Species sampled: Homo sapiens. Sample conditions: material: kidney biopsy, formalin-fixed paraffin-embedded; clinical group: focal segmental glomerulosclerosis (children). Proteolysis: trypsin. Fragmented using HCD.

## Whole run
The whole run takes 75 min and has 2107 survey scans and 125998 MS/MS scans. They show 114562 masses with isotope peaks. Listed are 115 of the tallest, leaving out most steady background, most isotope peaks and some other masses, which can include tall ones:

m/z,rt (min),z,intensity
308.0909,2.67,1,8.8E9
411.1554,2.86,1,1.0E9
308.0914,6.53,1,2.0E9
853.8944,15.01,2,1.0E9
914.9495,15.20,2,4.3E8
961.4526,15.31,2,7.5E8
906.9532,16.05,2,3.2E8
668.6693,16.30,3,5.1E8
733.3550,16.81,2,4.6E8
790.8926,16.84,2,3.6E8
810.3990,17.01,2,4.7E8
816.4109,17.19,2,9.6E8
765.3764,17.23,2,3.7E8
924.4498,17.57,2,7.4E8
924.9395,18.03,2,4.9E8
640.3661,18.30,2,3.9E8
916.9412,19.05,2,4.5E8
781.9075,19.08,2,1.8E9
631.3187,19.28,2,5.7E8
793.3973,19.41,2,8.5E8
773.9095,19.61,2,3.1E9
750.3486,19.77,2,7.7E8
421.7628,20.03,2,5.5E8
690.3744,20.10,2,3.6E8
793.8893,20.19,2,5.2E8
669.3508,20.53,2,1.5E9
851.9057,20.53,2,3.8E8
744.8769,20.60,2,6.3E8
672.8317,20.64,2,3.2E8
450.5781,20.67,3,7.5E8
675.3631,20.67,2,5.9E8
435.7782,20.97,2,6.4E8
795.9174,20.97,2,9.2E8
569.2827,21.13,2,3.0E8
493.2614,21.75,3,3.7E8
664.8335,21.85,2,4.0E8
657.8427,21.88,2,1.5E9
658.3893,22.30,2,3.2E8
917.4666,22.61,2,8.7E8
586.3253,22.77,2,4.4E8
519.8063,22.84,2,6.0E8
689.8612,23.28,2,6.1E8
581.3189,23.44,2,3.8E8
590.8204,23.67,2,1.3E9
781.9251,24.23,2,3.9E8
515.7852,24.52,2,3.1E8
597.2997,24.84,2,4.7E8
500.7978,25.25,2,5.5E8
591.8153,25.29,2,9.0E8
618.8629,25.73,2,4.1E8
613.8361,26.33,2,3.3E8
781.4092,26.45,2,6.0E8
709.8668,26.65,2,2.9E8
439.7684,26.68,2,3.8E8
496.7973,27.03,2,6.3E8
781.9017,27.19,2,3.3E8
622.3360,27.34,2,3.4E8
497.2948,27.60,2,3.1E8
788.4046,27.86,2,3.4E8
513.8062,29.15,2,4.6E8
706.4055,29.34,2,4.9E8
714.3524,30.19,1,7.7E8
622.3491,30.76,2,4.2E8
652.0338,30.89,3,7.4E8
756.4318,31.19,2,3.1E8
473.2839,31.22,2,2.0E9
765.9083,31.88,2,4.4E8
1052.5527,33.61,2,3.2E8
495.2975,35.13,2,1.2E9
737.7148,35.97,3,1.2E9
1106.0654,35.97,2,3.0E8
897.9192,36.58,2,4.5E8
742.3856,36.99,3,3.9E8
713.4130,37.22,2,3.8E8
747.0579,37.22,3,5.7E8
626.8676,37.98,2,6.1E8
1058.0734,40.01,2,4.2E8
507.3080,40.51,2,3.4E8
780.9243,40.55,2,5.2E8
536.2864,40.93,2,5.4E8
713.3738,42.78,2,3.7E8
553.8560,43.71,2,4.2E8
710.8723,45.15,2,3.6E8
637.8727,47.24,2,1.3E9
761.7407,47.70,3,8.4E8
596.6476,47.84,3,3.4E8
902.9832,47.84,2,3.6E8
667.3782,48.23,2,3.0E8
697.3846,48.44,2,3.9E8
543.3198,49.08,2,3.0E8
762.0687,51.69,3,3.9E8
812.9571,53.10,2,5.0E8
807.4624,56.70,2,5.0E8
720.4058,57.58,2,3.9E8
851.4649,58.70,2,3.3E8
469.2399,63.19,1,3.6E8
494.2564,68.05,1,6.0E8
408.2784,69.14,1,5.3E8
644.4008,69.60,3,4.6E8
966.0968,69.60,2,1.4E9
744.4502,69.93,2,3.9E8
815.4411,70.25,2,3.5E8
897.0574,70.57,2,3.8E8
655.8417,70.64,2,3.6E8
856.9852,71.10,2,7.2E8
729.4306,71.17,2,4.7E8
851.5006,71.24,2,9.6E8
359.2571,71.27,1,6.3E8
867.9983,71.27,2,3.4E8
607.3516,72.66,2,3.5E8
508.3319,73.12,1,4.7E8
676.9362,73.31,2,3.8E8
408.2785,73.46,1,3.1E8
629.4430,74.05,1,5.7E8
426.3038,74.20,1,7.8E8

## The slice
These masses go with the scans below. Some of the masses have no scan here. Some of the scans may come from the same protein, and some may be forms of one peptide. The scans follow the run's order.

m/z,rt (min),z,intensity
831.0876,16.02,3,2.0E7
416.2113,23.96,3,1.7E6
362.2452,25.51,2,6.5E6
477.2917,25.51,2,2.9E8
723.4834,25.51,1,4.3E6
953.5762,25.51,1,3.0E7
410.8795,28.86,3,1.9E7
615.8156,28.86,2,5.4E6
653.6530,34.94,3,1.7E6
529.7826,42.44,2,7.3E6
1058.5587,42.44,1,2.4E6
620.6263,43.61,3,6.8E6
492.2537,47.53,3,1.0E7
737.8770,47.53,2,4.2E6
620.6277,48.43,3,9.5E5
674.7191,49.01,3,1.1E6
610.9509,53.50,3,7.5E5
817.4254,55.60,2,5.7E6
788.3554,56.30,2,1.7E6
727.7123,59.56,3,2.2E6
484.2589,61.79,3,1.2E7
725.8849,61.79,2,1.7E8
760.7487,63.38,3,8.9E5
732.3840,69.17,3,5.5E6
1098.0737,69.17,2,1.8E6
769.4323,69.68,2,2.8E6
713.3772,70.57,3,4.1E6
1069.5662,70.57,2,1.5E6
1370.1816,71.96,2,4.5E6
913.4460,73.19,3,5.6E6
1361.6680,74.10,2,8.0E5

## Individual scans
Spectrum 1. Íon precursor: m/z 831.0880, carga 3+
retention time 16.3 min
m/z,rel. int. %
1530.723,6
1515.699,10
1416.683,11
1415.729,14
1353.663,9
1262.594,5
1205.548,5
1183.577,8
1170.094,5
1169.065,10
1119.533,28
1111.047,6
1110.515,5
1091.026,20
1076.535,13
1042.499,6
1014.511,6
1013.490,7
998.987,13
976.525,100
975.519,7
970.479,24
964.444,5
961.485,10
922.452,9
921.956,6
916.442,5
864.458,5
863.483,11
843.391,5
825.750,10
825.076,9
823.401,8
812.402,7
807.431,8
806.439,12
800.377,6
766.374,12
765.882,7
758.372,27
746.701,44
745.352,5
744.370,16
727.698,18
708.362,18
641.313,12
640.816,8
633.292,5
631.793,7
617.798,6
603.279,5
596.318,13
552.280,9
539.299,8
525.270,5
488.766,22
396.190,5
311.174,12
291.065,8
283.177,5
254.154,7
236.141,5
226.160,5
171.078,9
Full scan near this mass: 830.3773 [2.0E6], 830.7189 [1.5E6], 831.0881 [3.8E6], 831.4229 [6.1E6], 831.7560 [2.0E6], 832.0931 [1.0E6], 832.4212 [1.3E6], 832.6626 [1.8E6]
Peptide call: unassigned

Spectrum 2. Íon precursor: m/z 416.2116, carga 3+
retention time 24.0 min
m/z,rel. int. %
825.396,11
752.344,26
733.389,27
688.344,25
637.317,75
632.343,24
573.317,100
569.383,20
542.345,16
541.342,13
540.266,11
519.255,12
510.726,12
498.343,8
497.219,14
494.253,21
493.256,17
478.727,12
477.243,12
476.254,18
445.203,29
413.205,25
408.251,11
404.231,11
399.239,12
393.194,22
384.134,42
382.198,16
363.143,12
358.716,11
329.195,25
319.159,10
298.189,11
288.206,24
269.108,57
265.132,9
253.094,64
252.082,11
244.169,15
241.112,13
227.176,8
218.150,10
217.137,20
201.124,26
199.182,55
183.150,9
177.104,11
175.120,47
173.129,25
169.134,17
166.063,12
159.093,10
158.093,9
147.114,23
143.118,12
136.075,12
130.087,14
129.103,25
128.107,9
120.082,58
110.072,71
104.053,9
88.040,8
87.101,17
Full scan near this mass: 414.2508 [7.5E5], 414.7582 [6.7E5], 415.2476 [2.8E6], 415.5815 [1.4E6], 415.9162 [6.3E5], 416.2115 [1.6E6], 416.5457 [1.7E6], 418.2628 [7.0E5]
Peptide call: IIMHDPFAM[+15.9949]R
Conf.: almost certain, 99%
Protein: Phosphoenolpyruvate carboxykinase [GTP], mitochondrial (PCK2, Q16822) (or a close relative)
Interpreted peaks: 175.120: y1+; 393.194: y3+; 540.266: y4+; 637.317: y5+; 319.159: y5++; 752.344: y6+; 445.203: y7++; 510.726: y8++; 227.176: b2+; 158.093: y1-NH3+; 329.195: y3-CH4SO+; 573.317: y5-CH4SO+; 688.344: y6-CH4SO+; 413.205: y7-CH4SO++; 478.727: y8-CH4SO++; 199.182: a2+; 384.134: internal MHD; 497.219: internal IMHD; 88.040: Imm-D; 104.053: Imm-M; 110.072: Imm-H; 120.082: Imm-F

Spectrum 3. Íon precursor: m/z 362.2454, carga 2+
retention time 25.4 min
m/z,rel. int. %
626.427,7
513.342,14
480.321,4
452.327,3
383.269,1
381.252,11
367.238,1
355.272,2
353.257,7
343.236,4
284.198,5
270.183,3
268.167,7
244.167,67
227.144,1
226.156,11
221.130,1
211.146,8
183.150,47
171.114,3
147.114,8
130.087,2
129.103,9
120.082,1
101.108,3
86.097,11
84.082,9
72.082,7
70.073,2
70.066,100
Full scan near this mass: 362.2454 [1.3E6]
Peptide call: PIGLVPK
Conf.: almost certain, 99%
Protein: Phosphoenolpyruvate carboxykinase [GTP], mitochondrial (PCK2, Q16822)
Interpreted peaks: 147.114: y1+; 244.167: y2+; 343.236: y3+; 513.342: y5+; 626.427: y6+; 211.146: b2+; 268.167: b3+; 381.252: b4+; 480.321: b5+; 129.103: y1-H2O+; 130.087: y1-NH3+; 226.156: y2-H2O+; 183.150: a2+; 353.257: a4+; 452.327: a5+; 171.114: internal IG; 270.183: internal GLV; 284.198: internal IGL; 367.238: internal GLVP; 383.269: internal IGLV; 70.066: Imm-P; 72.082: Imm-V; 84.082: Imm-K-NH3; 86.097: Imm-L/I; 101.108: Imm-K

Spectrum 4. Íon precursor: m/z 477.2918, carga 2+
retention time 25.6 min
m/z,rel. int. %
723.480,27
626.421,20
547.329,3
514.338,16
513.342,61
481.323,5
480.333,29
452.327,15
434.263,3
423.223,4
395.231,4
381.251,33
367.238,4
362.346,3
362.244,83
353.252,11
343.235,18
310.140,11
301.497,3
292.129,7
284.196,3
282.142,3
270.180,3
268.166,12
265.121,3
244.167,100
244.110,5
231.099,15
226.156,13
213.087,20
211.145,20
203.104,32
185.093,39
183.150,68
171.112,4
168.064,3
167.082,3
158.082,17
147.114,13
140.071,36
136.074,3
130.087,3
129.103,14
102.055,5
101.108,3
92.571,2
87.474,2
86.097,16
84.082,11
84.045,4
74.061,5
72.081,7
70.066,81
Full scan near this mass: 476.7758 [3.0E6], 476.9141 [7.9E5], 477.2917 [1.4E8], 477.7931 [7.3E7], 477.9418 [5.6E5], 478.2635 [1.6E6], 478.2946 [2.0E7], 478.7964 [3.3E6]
Against scan 3, this peptide measures about 230.09 Da heavier. The two peak together, so the shorter may have broken off the longer in the ion source. Recurring here: that scan's y1+, y2+, y3+, y5+ and y6+.
Peptide call: ETPIGLVPK
Conf.: almost certain, 99%
Protein: Phosphoenolpyruvate carboxykinase [GTP], mitochondrial (PCK2, Q16822)
Interpreted peaks: 147.114: y1+; 244.167: y2+; 343.235: y3+; 513.342: y5+; 626.421: y6+; 723.480: y7+; 362.244: y7++; 231.099: b2+; 129.103: y1-H2O+; 130.087: y1-NH3+; 226.156: y2-H2O+; 213.087: b2-H2O+; 310.140: b3-H2O+; 423.223: b4-H2O+; 102.055: a1+; 203.104: a2+; 171.112: internal IG; 183.150: internal PI-CO; 211.145: internal PI; 268.166: internal PIG; 270.180: internal GLV; 284.196: internal IGL; 367.238: internal GLVP; 381.251: internal PIGL; 70.066: Imm-P; 72.081: Imm-V; 74.061: Imm-T; 84.045: Imm-E-H2O; 84.082: Imm-K-NH3; 86.097: Imm-L/I; 101.108: Imm-K

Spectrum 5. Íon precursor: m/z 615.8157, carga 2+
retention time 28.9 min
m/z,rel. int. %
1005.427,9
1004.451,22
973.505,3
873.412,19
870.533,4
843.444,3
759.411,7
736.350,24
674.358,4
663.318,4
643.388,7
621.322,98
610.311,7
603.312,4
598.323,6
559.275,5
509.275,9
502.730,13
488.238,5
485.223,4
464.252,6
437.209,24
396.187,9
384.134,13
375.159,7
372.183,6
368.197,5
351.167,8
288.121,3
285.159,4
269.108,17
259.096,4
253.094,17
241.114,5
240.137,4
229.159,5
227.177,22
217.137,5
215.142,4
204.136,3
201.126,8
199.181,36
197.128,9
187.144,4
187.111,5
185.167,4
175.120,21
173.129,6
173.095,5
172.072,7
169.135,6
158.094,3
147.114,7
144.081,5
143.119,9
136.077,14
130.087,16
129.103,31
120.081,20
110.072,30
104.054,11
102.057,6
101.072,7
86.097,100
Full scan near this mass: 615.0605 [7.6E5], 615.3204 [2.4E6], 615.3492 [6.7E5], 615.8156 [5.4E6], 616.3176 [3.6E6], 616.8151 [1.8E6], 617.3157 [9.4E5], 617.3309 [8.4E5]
Relative to scan 2, the neutral mass is about 16.00 Da lighter. The peaks in common include scan 2's b2+ and y1+. Moved by the same mass, divided by the ion's charge: that scan's y5+ to 621.322, y6+ to 736.350, y7++ to 437.209, y8++ to 502.730.
Peptide call: IIMHDPFAMR
Conf.: almost certain, 99%
Protein: Phosphoenolpyruvate carboxykinase [GTP], mitochondrial (PCK2, Q16822) (or a close relative)
Interpreted peaks: 175.120: y1+; 621.322: y5+; 736.350: y6+; 873.412: y7+; 437.209: y7++; 1004.451: y8+; 502.730: y8++; 559.275: y9++; 227.177: b2+; 610.311: b5+; 158.094: y1-NH3+; 199.181: a2+; 241.114: internal MH-CO; 253.094: internal HD; 269.108: internal MH; 384.134: internal MHD; 86.097: Imm-L/I; 104.054: Imm-M; 110.072: Imm-H; 120.081: Imm-F

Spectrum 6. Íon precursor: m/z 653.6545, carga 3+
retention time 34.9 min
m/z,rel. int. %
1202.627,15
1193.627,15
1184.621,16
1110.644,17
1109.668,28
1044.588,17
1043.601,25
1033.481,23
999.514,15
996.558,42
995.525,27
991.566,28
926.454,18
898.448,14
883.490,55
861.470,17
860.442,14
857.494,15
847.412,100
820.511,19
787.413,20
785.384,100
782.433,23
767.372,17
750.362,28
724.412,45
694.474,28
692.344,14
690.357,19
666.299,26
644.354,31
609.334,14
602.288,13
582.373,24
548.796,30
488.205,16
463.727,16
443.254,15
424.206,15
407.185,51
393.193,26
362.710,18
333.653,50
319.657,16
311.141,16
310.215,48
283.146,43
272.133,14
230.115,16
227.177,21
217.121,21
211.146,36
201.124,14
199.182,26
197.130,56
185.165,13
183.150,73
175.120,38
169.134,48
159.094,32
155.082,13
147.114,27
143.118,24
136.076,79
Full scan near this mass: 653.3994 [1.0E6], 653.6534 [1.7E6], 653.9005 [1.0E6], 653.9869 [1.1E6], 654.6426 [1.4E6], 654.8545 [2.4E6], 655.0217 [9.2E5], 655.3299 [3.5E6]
Peptide call: RDEAGHFLWPGFGENAR
Conf.: highly likely, 90%
Protein: Phosphoenolpyruvate carboxykinase [GTP], mitochondrial (PCK2, Q16822)
Interpreted peaks: 175.120: y1+; 750.362: y7+; 847.412: y8+; 424.206: y8++; 1033.481: y9+; 272.133: b2+; 666.299: b6+; 333.653: b6++; 407.185: b7++; 926.454: b8+; 463.727: b8++; 159.094: Imm-W

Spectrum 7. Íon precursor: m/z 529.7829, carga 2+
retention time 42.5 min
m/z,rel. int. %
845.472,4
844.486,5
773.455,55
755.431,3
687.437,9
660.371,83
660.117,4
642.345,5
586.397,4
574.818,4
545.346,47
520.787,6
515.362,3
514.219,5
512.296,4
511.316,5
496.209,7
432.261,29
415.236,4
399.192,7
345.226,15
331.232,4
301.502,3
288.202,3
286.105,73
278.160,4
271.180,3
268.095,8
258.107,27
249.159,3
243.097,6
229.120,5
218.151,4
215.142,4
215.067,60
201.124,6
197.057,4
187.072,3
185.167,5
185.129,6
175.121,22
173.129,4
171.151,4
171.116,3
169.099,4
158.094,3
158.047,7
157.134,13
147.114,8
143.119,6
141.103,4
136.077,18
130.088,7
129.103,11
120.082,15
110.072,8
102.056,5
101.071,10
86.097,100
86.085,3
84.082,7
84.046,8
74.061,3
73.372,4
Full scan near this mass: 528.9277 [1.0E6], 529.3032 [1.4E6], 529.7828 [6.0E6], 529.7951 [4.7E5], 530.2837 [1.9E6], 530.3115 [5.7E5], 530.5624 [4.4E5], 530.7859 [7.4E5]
Peptide call: [+27.9949]-EGALDLSGLR
Conf.: highly likely, 90%
Protein: Phosphoenolpyruvate carboxykinase [GTP], mitochondrial (PCK2, Q16822)
Interpreted peaks: 175.121: y1+; 288.202: y2+; 345.226: y3+; 432.261: y4+; 545.346: y5+; 660.371: y6+; 773.455: y7+; 844.486: y8+; 158.047: b1+; 215.067: b2+; 286.105: b3+; 399.192: b4+; 514.219: b5+; 158.094: y1-NH3+; 271.180: y2-NH3+; 415.236: y4-NH3+; 642.345: y6-H2O+; 755.431: y7-H2O+; 197.057: b2-H2O+; 268.095: b3-H2O+; 496.209: b5-H2O+; 187.072: a2+; 258.107: a3+; 157.134: internal AL-CO; 173.129: internal LS-CO; 185.129: internal AL; 201.124: internal LS; 229.120: internal LD; 84.046: Imm-E-H2O; 86.097: Imm-L/I; 102.056: Imm-E

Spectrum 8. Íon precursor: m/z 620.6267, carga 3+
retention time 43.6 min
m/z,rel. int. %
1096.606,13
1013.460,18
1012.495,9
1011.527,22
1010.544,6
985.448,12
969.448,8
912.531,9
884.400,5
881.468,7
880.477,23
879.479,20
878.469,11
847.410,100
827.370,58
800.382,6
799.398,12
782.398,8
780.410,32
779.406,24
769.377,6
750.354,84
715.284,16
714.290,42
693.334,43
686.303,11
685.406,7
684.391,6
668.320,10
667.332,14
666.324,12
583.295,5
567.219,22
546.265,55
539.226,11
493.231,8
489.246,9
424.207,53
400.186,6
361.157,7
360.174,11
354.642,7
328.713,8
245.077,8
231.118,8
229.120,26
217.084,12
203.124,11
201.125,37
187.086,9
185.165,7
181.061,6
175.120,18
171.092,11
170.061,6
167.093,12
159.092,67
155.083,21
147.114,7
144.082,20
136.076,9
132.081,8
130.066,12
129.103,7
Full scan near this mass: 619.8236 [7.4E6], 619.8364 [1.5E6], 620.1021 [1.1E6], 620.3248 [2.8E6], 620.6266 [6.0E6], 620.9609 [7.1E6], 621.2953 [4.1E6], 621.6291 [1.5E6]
Against scan 6, the neutral mass is about 99.08 Da lighter. The peaks in common include scan 6's y1+, y7+, y8+ and y8++. Shifted by that mass: scan 6's b6+ to 567.219 (b5+ here), b8+ to 827.370 (b7+ here).
Peptide call: DEAGH[+57.0215]FLWPGFGENAR
Conf.: more likely than not, 70%
Protein: Phosphoenolpyruvate carboxykinase [GTP], mitochondrial (PCK2, Q16822), if the peptide is right
Interpreted peaks: 175.120: y1+; 489.246: y4+; 546.265: y5+; 693.334: y6+; 750.354: y7+; 847.410: y8+; 424.207: y8++; 245.077: b2+; 567.219: b5+; 714.290: b6+; 827.370: b7+; 1013.460: b8+; 686.303: b12++; 799.398: y14-H2O++; 217.084: a2+; 539.226: a5+; 155.083: internal PG; 159.092: Imm-W

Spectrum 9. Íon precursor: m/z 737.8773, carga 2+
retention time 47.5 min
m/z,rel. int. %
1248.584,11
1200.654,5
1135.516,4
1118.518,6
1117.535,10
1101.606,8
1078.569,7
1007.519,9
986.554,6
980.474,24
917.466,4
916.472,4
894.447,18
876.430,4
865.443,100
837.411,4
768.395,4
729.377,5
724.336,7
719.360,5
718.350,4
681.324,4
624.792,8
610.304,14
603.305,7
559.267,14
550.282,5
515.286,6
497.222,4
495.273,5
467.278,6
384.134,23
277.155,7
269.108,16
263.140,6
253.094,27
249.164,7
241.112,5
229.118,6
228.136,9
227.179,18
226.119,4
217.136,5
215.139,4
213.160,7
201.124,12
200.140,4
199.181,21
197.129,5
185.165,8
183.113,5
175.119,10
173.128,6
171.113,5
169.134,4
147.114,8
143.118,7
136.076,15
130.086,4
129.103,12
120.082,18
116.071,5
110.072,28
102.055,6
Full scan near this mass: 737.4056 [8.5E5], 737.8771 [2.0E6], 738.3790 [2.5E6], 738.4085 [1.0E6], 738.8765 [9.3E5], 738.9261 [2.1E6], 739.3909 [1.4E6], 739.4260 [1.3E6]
Compared with scan 5, the neutral mass is about 244.12 Da heavier. The peaks in common include that scan's b2+ and b5+. Moved by the same mass, divided by the ion's charge: scan 5's y5+ to 865.443 (y7+ here), y6+ to 980.474 (y8+ here), y7+ to 1117.535 (y9+ here), y7++ to 559.267 (y9++ here), y8+ to 1248.584 (y10+ here).
Peptide call: IIMHDPFAMRPF
Conf.: almost certain, 99%
Protein: Phosphoenolpyruvate carboxykinase [GTP], mitochondrial (PCK2, Q16822) (or a close relative)
Interpreted peaks: 263.140: y2+; 550.282: y4+; 768.395: y6+; 865.443: y7+; 980.474: y8+; 1117.535: y9+; 559.267: y9++; 1248.584: y10+; 624.792: y10++; 681.324: y11++; 227.179: b2+; 495.273: b4+; 610.304: b5+; 199.181: a2+; 241.112: internal MH-CO; 253.094: internal HD; 269.108: internal MH; 384.134: internal MHD; 497.222: internal IMHD; 603.305: internal PFAMR; 110.072: Imm-H; 120.082: Imm-F

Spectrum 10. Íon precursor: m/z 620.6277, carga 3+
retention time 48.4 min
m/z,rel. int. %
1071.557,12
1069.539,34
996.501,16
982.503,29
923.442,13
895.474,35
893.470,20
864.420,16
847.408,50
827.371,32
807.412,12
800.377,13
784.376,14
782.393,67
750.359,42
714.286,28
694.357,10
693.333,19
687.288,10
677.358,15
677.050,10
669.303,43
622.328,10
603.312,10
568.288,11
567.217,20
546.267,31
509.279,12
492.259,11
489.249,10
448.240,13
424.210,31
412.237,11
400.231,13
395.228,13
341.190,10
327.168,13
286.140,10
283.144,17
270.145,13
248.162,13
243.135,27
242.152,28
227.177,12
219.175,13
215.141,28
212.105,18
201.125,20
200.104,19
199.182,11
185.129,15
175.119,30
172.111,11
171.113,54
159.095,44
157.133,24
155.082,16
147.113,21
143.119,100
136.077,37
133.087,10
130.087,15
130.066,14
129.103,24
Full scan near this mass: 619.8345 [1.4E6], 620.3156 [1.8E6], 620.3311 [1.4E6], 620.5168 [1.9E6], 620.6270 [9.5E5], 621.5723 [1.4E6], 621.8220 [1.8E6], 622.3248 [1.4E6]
Peptide call: DEAGH[+57.0215]FLWPGFGENAR
Conf.: less likely, 30%
Not ruled out: [+57.0215]-DEAGHFLWPGFGENAR - less likely, 30%; DE[+57.0215]AGHFLWPGFGENAR - less likely, 5%
Protein: Phosphoenolpyruvate carboxykinase [GTP], mitochondrial (PCK2, Q16822), if the peptide is right
Interpreted peaks (best match): 175.119: y1+; 546.267: y5+; 693.333: y6+; 750.359: y7+; 847.408: y8+; 424.210: y8++; 567.217: b5+; 714.286: b6+; 827.371: b7+

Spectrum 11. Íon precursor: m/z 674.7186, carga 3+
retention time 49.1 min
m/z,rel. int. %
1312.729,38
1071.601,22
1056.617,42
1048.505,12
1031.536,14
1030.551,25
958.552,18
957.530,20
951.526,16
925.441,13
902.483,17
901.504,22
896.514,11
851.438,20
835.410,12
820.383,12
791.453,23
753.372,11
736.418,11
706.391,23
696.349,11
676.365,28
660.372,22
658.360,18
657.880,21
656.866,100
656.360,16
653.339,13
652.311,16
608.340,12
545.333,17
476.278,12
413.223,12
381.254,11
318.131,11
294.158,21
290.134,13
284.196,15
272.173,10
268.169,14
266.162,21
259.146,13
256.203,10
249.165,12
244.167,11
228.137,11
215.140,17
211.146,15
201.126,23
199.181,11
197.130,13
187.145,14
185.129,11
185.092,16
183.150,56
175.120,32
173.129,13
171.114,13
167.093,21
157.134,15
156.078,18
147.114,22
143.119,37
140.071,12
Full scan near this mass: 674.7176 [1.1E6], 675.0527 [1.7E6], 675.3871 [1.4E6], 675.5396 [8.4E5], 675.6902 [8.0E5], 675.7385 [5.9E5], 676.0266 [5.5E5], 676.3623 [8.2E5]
Compared with scan 7, the neutral mass is about 963.58 Da heavier. The peaks in common include scan 7's y1+, y5+ and y6+.
Peptide call: ETPIGLVPK[+57.0215]EGALDLSGLR
Conf.: more likely than not, 65%
Not ruled out: ETPIGLVPKE[+57.0215]GALDLSGLR - less likely, 5%
Protein: Phosphoenolpyruvate carboxykinase [GTP], mitochondrial (PCK2, Q16822), if the peptide is right
Interpreted peaks (best match): 175.120: y1+; 545.333: y5+; 660.372: y6+; 901.504: y9+; 1030.551: y10+; 608.340: y11++; 1312.729: y12+; 656.866: y12++; 706.391: y13++; 791.453: y15++; 896.514: y17++; 268.169: internal PIG; 284.196: internal IGL

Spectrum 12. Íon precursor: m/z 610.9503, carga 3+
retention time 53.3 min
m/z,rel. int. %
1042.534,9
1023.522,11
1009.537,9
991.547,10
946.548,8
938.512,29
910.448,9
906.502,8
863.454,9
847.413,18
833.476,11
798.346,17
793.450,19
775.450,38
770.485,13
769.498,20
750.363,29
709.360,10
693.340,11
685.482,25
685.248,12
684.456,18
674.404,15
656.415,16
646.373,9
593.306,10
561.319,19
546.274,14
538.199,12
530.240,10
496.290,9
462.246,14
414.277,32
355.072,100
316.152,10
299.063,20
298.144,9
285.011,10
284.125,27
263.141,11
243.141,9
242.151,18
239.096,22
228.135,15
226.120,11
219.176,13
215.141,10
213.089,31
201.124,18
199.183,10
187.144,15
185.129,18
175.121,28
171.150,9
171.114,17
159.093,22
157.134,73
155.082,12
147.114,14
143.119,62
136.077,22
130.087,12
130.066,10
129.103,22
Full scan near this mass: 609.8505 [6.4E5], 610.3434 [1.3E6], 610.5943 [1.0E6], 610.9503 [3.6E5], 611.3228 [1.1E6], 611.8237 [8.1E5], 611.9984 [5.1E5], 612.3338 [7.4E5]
Peptide call: [+27.9949]-DEAGHFLWPGFGENAR
Conf.: less likely, 35%
Protein: Phosphoenolpyruvate carboxykinase [GTP], mitochondrial (PCK2, Q16822), if the peptide is right
Interpreted peaks: 175.121: y1+; 546.274: y5+; 693.340: y6+; 750.363: y7+; 847.413: y8+; 538.199: b5+; 685.248: b6+; 798.346: b7+; 159.093: Imm-W

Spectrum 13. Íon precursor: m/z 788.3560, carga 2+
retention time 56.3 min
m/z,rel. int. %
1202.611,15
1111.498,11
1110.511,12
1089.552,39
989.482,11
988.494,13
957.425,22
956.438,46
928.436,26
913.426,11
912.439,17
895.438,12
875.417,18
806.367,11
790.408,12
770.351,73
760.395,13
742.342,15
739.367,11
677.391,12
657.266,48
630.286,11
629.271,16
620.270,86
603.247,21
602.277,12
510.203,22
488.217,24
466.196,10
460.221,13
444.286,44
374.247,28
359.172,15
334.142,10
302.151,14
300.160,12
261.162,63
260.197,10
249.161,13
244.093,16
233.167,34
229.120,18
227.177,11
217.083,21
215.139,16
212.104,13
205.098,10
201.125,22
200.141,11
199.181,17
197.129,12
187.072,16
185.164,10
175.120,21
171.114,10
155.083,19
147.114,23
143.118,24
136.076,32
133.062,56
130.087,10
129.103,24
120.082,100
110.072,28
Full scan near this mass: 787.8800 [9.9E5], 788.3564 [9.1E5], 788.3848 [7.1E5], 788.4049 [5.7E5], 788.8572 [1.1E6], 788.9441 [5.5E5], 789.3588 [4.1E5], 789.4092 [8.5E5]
Peptide call: DEAGHFLWPGFGEN
Conf.: almost certain, 98%
Protein: Phosphoenolpyruvate carboxykinase [GTP], mitochondrial (PCK2, Q16822)
Interpreted peaks: 133.062: y1+; 466.196: y4+; 620.270: y6+; 602.277: y10++; 510.203: b5+; 657.266: b6+; 770.351: b7+; 956.438: b8+; 1110.511: b10+; 244.093: y2-H2O+; 603.247: y6-NH3+; 217.083: a2+; 629.271: a6+; 928.436: a8+; 302.151: internal PGF; 334.142: internal FGE; 359.172: internal PGFG; 488.217: internal PGFGE; 110.072: Imm-H; 120.082: Imm-F

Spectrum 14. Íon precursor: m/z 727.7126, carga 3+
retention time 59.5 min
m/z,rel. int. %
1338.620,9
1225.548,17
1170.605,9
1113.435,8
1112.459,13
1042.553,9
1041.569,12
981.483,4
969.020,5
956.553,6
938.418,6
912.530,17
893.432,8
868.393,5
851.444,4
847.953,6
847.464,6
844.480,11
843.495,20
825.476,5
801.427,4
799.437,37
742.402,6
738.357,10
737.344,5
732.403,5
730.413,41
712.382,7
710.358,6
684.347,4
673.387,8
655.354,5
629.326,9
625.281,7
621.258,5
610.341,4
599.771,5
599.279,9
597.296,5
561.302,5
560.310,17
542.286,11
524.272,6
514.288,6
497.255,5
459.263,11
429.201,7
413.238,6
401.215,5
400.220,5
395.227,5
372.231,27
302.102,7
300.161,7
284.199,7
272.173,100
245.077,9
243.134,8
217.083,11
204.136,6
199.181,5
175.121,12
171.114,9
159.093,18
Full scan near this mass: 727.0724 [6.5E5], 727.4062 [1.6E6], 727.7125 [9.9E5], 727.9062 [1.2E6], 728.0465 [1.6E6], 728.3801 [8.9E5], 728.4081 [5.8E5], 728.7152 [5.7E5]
Peptide call: no confident match

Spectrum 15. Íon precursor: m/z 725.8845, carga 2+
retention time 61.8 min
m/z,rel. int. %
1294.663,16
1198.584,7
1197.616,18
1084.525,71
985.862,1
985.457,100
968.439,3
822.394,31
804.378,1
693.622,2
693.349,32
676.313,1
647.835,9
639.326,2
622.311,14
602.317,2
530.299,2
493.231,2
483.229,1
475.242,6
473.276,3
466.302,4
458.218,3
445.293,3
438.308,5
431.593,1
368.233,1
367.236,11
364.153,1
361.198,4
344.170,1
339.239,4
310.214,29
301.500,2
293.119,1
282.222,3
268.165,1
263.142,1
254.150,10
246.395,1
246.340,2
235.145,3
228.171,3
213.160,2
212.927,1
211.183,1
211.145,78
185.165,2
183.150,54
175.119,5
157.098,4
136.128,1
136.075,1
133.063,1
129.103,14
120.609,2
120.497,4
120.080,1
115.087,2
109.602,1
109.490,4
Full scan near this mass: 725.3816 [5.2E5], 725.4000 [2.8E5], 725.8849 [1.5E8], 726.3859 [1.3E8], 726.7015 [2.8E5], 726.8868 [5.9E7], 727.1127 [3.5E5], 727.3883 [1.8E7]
Peptide call: GVPLVYEAFNWR
Conf.: almost certain, 99%
Protein: Phosphoenolpyruvate carboxykinase [GTP], mitochondrial (PCK2, Q16822)
Interpreted peaks: 175.119: y1+; 361.198: y2+; 475.242: y3+; 622.311: y4+; 693.349: y5+; 822.394: y6+; 985.457: y7+; 493.231: y7++; 1084.525: y8+; 1197.616: y9+; 1294.663: y10+; 647.835: y10++; 157.098: b2+; 254.150: b3+; 367.236: b4+; 466.302: b5+; 344.170: y2-NH3+; 458.218: y3-NH3+; 804.378: y6-H2O+; 968.439: y7-NH3+; 639.326: y10-NH3++; 129.103: a2+; 339.239: a4+; 438.308: a5+; 183.150: internal PL-CO; 185.165: internal LV-CO; 211.145: internal PL; 213.160: internal LV; 310.214: internal VPL; 364.153: internal YEA; 473.276: internal PLVY; 602.317: internal PLVYE; 120.080: Imm-F; 136.075: Imm-Y

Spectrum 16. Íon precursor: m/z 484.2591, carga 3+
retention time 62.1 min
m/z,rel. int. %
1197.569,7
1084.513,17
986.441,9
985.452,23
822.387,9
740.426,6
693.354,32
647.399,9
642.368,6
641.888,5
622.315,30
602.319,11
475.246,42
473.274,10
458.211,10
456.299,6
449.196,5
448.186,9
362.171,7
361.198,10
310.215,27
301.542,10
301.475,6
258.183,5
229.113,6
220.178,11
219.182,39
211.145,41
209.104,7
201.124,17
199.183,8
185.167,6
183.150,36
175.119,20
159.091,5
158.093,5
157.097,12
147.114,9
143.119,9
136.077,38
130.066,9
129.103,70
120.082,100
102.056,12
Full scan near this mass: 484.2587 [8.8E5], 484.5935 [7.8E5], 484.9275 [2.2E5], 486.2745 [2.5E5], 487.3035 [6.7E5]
Same neutral mass as scan 15, in a different charge state and at about the same time. Recurring here: that scan's y1+, y2+, y3+, y4+, y5+, y6+, y7+ and y8+.
Peptide call: GVPLVYEAFNWR
Conf.: almost certain, 99%
Protein: Phosphoenolpyruvate carboxykinase [GTP], mitochondrial (PCK2, Q16822)
Interpreted peaks: 175.119: y1+; 361.198: y2+; 475.246: y3+; 622.315: y4+; 693.354: y5+; 822.387: y6+; 985.452: y7+; 1084.513: y8+; 157.097: b2+; 158.093: y1-NH3+; 458.211: y3-NH3+; 129.103: a2+; 183.150: internal PL-CO; 211.145: internal PL; 310.215: internal VPL; 473.274: internal PLVY; 602.319: internal PLVYE; 102.056: Imm-E; 120.082: Imm-F; 136.077: Imm-Y; 159.091: Imm-W

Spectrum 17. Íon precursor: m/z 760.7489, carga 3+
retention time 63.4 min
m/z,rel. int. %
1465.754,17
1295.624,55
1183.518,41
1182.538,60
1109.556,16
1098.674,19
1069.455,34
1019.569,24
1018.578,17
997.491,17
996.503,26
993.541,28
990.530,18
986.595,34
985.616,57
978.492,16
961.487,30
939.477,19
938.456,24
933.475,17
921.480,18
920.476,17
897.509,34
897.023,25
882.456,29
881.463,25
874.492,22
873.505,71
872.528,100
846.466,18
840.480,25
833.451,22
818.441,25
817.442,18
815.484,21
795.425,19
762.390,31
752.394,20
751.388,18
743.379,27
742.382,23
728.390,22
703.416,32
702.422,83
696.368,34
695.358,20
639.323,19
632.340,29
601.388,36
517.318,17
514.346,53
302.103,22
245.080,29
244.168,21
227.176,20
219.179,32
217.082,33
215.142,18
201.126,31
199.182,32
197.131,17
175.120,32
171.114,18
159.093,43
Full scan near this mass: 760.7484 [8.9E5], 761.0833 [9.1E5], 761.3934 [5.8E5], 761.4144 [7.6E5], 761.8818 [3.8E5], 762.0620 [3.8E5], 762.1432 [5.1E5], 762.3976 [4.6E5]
Peptide call: DEGWLAEHMLILGITSPAGK[+14.0157]K
Conf.: more likely than not, 75%
Not ruled out: DEGWLAEHMLILGITSPAGKK[+14.0157] - less likely, 5%
Protein: Phosphoenolpyruvate carboxykinase [GTP], mitochondrial (PCK2, Q16822)
Interpreted peaks (best match): 514.346: y5+; 702.422: y7+; 872.528: y9+; 985.616: y10+; 840.480: y16++; 897.023: y17++; 1018.578: y19++; 245.080: b2+; 302.103: b3+; 1069.455: b9+; 1182.538: b10+; 1295.624: b11+; 1465.754: b13+; 996.503: b19++; 217.082: a2+; 159.093: Imm-W

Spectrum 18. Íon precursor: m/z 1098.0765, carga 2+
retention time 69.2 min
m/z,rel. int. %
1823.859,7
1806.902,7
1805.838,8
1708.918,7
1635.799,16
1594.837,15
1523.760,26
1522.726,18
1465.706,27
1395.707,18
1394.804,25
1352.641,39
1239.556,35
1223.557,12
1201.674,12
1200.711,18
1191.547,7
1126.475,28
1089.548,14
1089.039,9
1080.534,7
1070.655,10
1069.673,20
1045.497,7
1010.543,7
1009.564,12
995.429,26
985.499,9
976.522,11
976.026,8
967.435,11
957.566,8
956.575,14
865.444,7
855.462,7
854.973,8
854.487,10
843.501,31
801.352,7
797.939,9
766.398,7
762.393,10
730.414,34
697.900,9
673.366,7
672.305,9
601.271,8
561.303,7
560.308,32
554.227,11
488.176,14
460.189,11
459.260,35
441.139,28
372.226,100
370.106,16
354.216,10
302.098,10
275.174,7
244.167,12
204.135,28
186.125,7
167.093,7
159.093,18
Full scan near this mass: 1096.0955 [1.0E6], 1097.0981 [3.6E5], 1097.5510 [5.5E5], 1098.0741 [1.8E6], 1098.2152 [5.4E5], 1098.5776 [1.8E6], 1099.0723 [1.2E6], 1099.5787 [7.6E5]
Peptide call: DEGWLAEH[+57.0215]MLILGITSPAGK
Conf.: highly likely, 90%
Protein: Phosphoenolpyruvate carboxykinase [GTP], mitochondrial (PCK2, Q16822)
Interpreted peaks: 204.135: y2+; 275.174: y3+; 372.226: y4+; 459.260: y5+; 560.308: y6+; 730.414: y8+; 843.501: y9+; 956.575: y10+; 1069.673: y11+; 1200.711: y12+; 1394.804: y13+; 697.900: y13++; 1594.837: y15+; 797.939: y15++; 854.487: y16++; 976.026: y18++; 302.098: b3+; 488.176: b4+; 601.271: b5+; 672.305: b6+; 801.352: b7+; 995.429: b8+; 1126.475: b9+; 1239.556: b10+; 1352.641: b11+; 1465.706: b12+; 1522.726: b13+; 1635.799: b14+; 186.125: y2-H2O+; 354.216: y4-H2O+; 460.189: a4+; 967.435: a8+; 1089.039: precursor-H2O++; 1089.548: precursor-NH3++; 159.093: Imm-W; 976.522: y18++ 13C

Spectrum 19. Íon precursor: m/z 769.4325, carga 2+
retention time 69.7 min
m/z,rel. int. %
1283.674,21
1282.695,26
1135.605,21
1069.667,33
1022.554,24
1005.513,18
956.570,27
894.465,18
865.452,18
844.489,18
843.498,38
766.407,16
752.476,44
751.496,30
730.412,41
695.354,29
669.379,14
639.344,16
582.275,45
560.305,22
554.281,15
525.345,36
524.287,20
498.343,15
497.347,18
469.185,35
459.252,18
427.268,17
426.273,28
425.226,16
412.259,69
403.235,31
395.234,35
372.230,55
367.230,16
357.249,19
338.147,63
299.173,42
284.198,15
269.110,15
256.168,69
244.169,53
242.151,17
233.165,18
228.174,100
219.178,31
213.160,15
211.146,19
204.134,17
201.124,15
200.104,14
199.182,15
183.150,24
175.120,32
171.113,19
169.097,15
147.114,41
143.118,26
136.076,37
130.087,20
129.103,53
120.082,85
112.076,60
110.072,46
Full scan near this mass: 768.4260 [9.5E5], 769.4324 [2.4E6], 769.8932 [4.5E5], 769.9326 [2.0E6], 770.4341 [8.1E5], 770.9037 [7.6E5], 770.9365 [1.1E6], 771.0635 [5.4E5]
Against scan 18, the neutral mass is about 657.29 Da lighter. Shared peaks include that scan's y2+, y4+, y5+, y6+, y8+, y9+, y10+ and y11+. Moved by the same mass: scan 18's b8+ to 338.147 (b3+ here), b9+ to 469.185 (b4+ here), b10+ to 582.275 (b5+ here), b11+ to 695.354 (b6+ here), b13+ to 865.452 (b8+ here).
Peptide call: AEHMLILGITSPAGK
Conf.: almost certain, 99%
Protein: Phosphoenolpyruvate carboxykinase [GTP], mitochondrial (PCK2, Q16822)
Interpreted peaks: 147.114: y1+; 204.134: y2+; 372.230: y4+; 459.252: y5+; 560.305: y6+; 730.412: y8+; 843.498: y9+; 956.570: y10+; 1069.667: y11+; 669.379: y13++; 338.147: b3+; 469.185: b4+; 582.275: b5+; 695.354: b6+; 865.452: b8+; 129.103: y1-H2O+; 130.087: y1-NH3+; 554.281: a5+; 284.198: internal ILG; 110.072: Imm-H

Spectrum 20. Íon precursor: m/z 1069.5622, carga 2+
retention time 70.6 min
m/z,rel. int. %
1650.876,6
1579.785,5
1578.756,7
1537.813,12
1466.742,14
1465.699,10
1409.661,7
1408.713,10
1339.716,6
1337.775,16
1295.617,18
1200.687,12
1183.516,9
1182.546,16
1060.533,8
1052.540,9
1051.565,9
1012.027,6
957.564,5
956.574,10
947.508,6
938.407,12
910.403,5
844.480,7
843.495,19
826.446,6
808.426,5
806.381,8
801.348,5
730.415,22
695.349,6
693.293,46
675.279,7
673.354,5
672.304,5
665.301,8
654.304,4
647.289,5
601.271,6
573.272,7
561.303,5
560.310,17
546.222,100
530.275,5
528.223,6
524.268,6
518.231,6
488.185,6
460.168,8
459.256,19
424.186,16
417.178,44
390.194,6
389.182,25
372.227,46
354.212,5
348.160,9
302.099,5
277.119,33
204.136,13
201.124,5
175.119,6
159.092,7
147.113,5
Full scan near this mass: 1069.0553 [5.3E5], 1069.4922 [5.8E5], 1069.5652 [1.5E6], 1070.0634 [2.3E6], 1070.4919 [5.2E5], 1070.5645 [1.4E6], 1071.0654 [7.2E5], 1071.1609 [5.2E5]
Compared with scan 18, the neutral mass is about 57.03 Da lighter. Shared peaks include that scan's y2+, y4+, y5+, y6+, y8+, y9+, y10+ and y12+. Moved by the same mass: that scan's b8+ to 938.407, b10+ to 1182.546, b11+ to 1295.617, b13+ to 1465.699, y13+ to 1337.775.
Peptide call: DEGWLAEHMLILGITSPAGK
Conf.: almost certain, 99%
Protein: Phosphoenolpyruvate carboxykinase [GTP], mitochondrial (PCK2, Q16822)
Interpreted peaks: 147.113: y1+; 204.136: y2+; 372.227: y4+; 459.256: y5+; 560.310: y6+; 730.415: y8+; 843.495: y9+; 956.574: y10+; 1200.687: y12+; 1337.775: y13+; 1537.813: y15+; 947.508: y18++; 1012.027: y19++; 302.099: b3+; 488.185: b4+; 601.271: b5+; 672.304: b6+; 801.348: b7+; 938.407: b8+; 1182.546: b10+; 1295.617: b11+; 1408.713: b12+; 1465.699: b13+; 654.304: b6-H2O+; 573.272: a5+; 1060.533: precursor-H2O++; 159.092: Imm-W

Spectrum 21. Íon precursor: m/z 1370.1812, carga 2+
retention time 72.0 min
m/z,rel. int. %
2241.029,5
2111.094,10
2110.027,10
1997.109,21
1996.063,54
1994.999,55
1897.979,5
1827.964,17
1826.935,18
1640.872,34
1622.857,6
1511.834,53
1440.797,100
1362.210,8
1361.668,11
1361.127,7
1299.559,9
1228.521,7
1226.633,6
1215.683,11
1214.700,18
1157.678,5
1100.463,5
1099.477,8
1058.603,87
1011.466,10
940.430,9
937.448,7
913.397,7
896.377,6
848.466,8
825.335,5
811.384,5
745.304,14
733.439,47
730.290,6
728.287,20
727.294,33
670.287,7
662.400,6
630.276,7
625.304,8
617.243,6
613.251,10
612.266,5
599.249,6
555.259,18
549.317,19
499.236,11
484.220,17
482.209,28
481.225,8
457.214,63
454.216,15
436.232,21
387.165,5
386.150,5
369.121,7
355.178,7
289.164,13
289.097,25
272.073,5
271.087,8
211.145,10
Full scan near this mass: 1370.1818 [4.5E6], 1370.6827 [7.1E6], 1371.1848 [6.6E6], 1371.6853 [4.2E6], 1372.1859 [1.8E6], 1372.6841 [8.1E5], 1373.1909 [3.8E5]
Peptide call: QC[+57.0215]PIMDPAWEAPEGVPIDAIIFGGR
Conf.: almost certain, 99%
Protein: Phosphoenolpyruvate carboxykinase [GTP], mitochondrial (PCK2, Q16822)
Interpreted peaks: 289.164: y3+; 436.232: y4+; 549.317: y5+; 662.400: y6+; 733.439: y7+; 848.466: y8+; 1058.603: y10+; 1157.678: y11+; 1214.700: y12+; 1440.797: y14+; 1511.834: y15+; 1640.872: y16+; 1826.935: y17+; 1897.979: y18+; 289.097: b2+; 386.150: b3+; 499.236: b4+; 630.276: b5+; 745.304: b6+; 913.397: b8+; 1099.477: b9+; 1228.521: b10+; 1299.559: b11+; 1622.857: y16-H2O+; 271.087: b2-H2O+; 272.073: b2-NH3+; 369.121: b3-NH3+; 481.225: b4-H2O+; 482.209: b4-NH3+; 612.266: b5-H2O+; 613.251: b5-NH3+; 727.294: b6-H2O+; 728.287: b6-NH3+; 825.335: b7-NH3+; 896.377: b8-NH3+; 1361.668: precursor-NH3++; 211.145: internal PI; 355.178: internal PAW; 387.165: internal AWE; 457.214: internal PIMD; 484.220: internal PAWE; 555.259: internal PAWEA; 625.304: internal PIMDPA

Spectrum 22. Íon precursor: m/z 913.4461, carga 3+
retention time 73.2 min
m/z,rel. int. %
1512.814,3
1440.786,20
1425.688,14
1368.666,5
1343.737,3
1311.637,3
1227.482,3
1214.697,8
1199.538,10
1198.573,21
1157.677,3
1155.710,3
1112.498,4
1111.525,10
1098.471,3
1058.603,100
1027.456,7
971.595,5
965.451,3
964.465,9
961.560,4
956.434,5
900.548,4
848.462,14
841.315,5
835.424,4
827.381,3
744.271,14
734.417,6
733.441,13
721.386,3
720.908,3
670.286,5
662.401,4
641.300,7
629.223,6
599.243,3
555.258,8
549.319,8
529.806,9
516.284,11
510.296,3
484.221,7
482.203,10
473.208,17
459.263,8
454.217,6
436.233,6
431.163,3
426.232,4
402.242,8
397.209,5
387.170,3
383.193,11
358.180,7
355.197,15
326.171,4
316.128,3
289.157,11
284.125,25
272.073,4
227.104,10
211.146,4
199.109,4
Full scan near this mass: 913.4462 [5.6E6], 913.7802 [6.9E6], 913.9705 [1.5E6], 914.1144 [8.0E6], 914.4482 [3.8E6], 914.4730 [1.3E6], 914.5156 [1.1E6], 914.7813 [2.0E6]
Against scan 21, the neutral mass is about 1.03 Da lighter. Shared peaks include scan 21's y5+, y6+, y7+, y8+, y10+, y11+, y12+ and y14+. Shifted by that mass: scan 21's b6+ to 744.271, b10+ to 1227.482.
Peptide call: [-17.0265]-QC[+57.0215]PIM[+15.9949]DPAWEAPEGVPIDAIIFGGR
Conf.: almost certain, 99%
Protein: Phosphoenolpyruvate carboxykinase [GTP], mitochondrial (PCK2, Q16822)
Interpreted peaks: 289.157: y3+; 436.233: y4+; 549.319: y5+; 662.401: y6+; 733.441: y7+; 848.462: y8+; 961.560: y9+; 1058.603: y10+; 529.806: y10++; 1157.677: y11+; 1214.697: y12+; 1343.737: y13+; 1440.786: y14+; 720.908: y14++; 272.073: b2+; 482.203: b4+; 744.271: b6+; 841.315: b7+; 1227.482: b10+; 454.217: a4+; 199.109: internal PE-CO; 211.146: internal PI; 227.104: internal PE; 284.125: internal DPA; 316.128: internal WE; 326.171: internal PID; 358.180: internal PIM[+15.9949]; 383.193: internal PEGV; 387.170: internal AWE; 397.209: internal PIDA; 431.163: internal M[+15.9949]DPA; 473.208: internal PIM[+15.9949]D; 484.221: internal PAWE; 510.296: internal PIDAI; 555.258: internal PAWEA; 641.300: internal PIM[+15.9949]DPA

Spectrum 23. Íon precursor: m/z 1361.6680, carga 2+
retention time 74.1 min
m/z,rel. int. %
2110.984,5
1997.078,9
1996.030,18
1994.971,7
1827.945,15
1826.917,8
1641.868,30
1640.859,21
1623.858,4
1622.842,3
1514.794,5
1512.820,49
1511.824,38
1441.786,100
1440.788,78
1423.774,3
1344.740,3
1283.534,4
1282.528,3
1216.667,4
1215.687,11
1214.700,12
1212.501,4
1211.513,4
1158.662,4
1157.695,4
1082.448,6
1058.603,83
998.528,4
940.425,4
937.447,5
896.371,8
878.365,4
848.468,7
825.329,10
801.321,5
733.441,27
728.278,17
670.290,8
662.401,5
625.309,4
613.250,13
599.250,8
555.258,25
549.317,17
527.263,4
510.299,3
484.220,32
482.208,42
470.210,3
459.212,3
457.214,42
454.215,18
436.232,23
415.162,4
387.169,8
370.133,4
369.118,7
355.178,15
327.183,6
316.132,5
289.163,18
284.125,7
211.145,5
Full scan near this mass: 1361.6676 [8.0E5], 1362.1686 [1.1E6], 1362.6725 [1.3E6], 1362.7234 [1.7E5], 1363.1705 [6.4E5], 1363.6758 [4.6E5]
Against scan 22, this peptide measures about 16.00 Da lighter. Shared peaks include that scan's y4+, y5+, y6+, y7+, y8+, y10+, y12+ and y14+. Shifted by that mass: scan 22's b6+ to 728.278, b7+ to 825.329.
Peptide call: [-17.0265]-QC[+57.0215]PIMDPAWEAPEGVPIDAIIFGGR
Conf.: almost certain, 99%
Protein: Phosphoenolpyruvate carboxykinase [GTP], mitochondrial (PCK2, Q16822)
Interpreted peaks: 289.163: y3+; 436.232: y4+; 549.317: y5+; 662.401: y6+; 733.441: y7+; 848.468: y8+; 1058.603: y10+; 1214.700: y12+; 1440.788: y14+; 1511.824: y15+; 1640.859: y16+; 482.208: b4+; 613.250: b5+; 728.278: b6+; 825.329: b7+; 896.371: b8+; 1082.448: b9+; 1282.528: b11+; 1423.774: y14-NH3+; 1623.858: y16-NH3+; 878.365: b8-H2O+; 454.215: a4+; 211.145: internal PI; 284.125: internal DPA; 316.132: internal WE; 355.178: internal PAW; 387.169: internal AWE; 457.214: internal PIMD; 484.220: internal PAWE; 555.258: internal PAWEA; 625.309: internal PIMDPA; 1283.534: b11+ 13C; 1441.786: y14+ 13C; 1512.820: y15+ 13C; 1641.868: y16+ 13C

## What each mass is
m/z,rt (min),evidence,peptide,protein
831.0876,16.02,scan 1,unknown,-
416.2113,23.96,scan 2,IIMHDPFAM[+15.9949]R,PCK2 (or a close relative)
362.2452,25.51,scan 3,PIGLVPK,PCK2
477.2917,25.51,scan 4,ETPIGLVPK,PCK2
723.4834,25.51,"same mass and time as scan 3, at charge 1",PIGLVPK,PCK2
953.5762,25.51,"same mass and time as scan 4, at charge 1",ETPIGLVPK,PCK2
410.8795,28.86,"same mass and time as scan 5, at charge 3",IIMHDPFAMR,PCK2 (or a close relative)
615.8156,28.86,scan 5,IIMHDPFAMR,PCK2 (or a close relative)
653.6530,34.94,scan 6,RDEAGHFLWPGFGENAR,PCK2
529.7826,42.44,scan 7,[+27.9949]-EGALDLSGLR,PCK2
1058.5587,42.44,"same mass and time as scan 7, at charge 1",[+27.9949]-EGALDLSGLR,PCK2
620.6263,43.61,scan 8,DEAGH[+57.0215]FLWPGFGENAR (uncertain),"PCK2, if the peptide is right"
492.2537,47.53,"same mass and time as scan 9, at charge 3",IIMHDPFAMRPF,PCK2 (or a close relative)
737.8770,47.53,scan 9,IIMHDPFAMRPF,PCK2 (or a close relative)
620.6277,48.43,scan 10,DEAGH[+57.0215]FLWPGFGENAR (only a guess),"PCK2, if the peptide is right"
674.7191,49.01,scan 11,ETPIGLVPK[+57.0215]EGALDLSGLR (uncertain),"PCK2, if the peptide is right"
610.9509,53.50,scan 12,[+27.9949]-DEAGHFLWPGFGENAR (only a guess),"PCK2, if the peptide is right"
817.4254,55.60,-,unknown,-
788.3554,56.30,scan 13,DEAGHFLWPGFGEN,PCK2
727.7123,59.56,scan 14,unknown,-
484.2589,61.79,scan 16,GVPLVYEAFNWR,PCK2
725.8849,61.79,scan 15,GVPLVYEAFNWR,PCK2
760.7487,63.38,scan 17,DEGWLAEHMLILGITSPAGK[+14.0157]K (site uncertain),PCK2
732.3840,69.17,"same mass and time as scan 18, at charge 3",DEGWLAEH[+57.0215]MLILGITSPAGK,PCK2
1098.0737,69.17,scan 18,DEGWLAEH[+57.0215]MLILGITSPAGK,PCK2
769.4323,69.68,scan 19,AEHMLILGITSPAGK,PCK2
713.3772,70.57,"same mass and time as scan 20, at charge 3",DEGWLAEHMLILGITSPAGK,PCK2
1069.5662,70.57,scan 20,DEGWLAEHMLILGITSPAGK,PCK2
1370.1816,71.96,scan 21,QC[+57.0215]PIMDPAWEAPEGVPIDAIIFGGR,PCK2
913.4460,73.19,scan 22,[-17.0265]-QC[+57.0215]PIM[+15.9949]DPAWEAPEGVPIDAIIFGGR,PCK2
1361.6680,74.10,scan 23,[-17.0265]-QC[+57.0215]PIMDPAWEAPEGVPIDAIIFGGR,PCK2

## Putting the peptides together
- Scans 2, 3, 4, 5, 6, 7, 9, 13, 15, 16, 17, 18, 19, 20, 21, 22 and 23: 12 peptides of Phosphoenolpyruvate carboxykinase [GTP], mitochondrial (PCK2, Q16822). These scans cover residues 275-295, 430-454, 458-469, 492-503, 537-553 and 570-588 of its 640 residues. 2 of the peptides could also come from a close relative. Scans 8, 10, 11 and 12 may belong here too.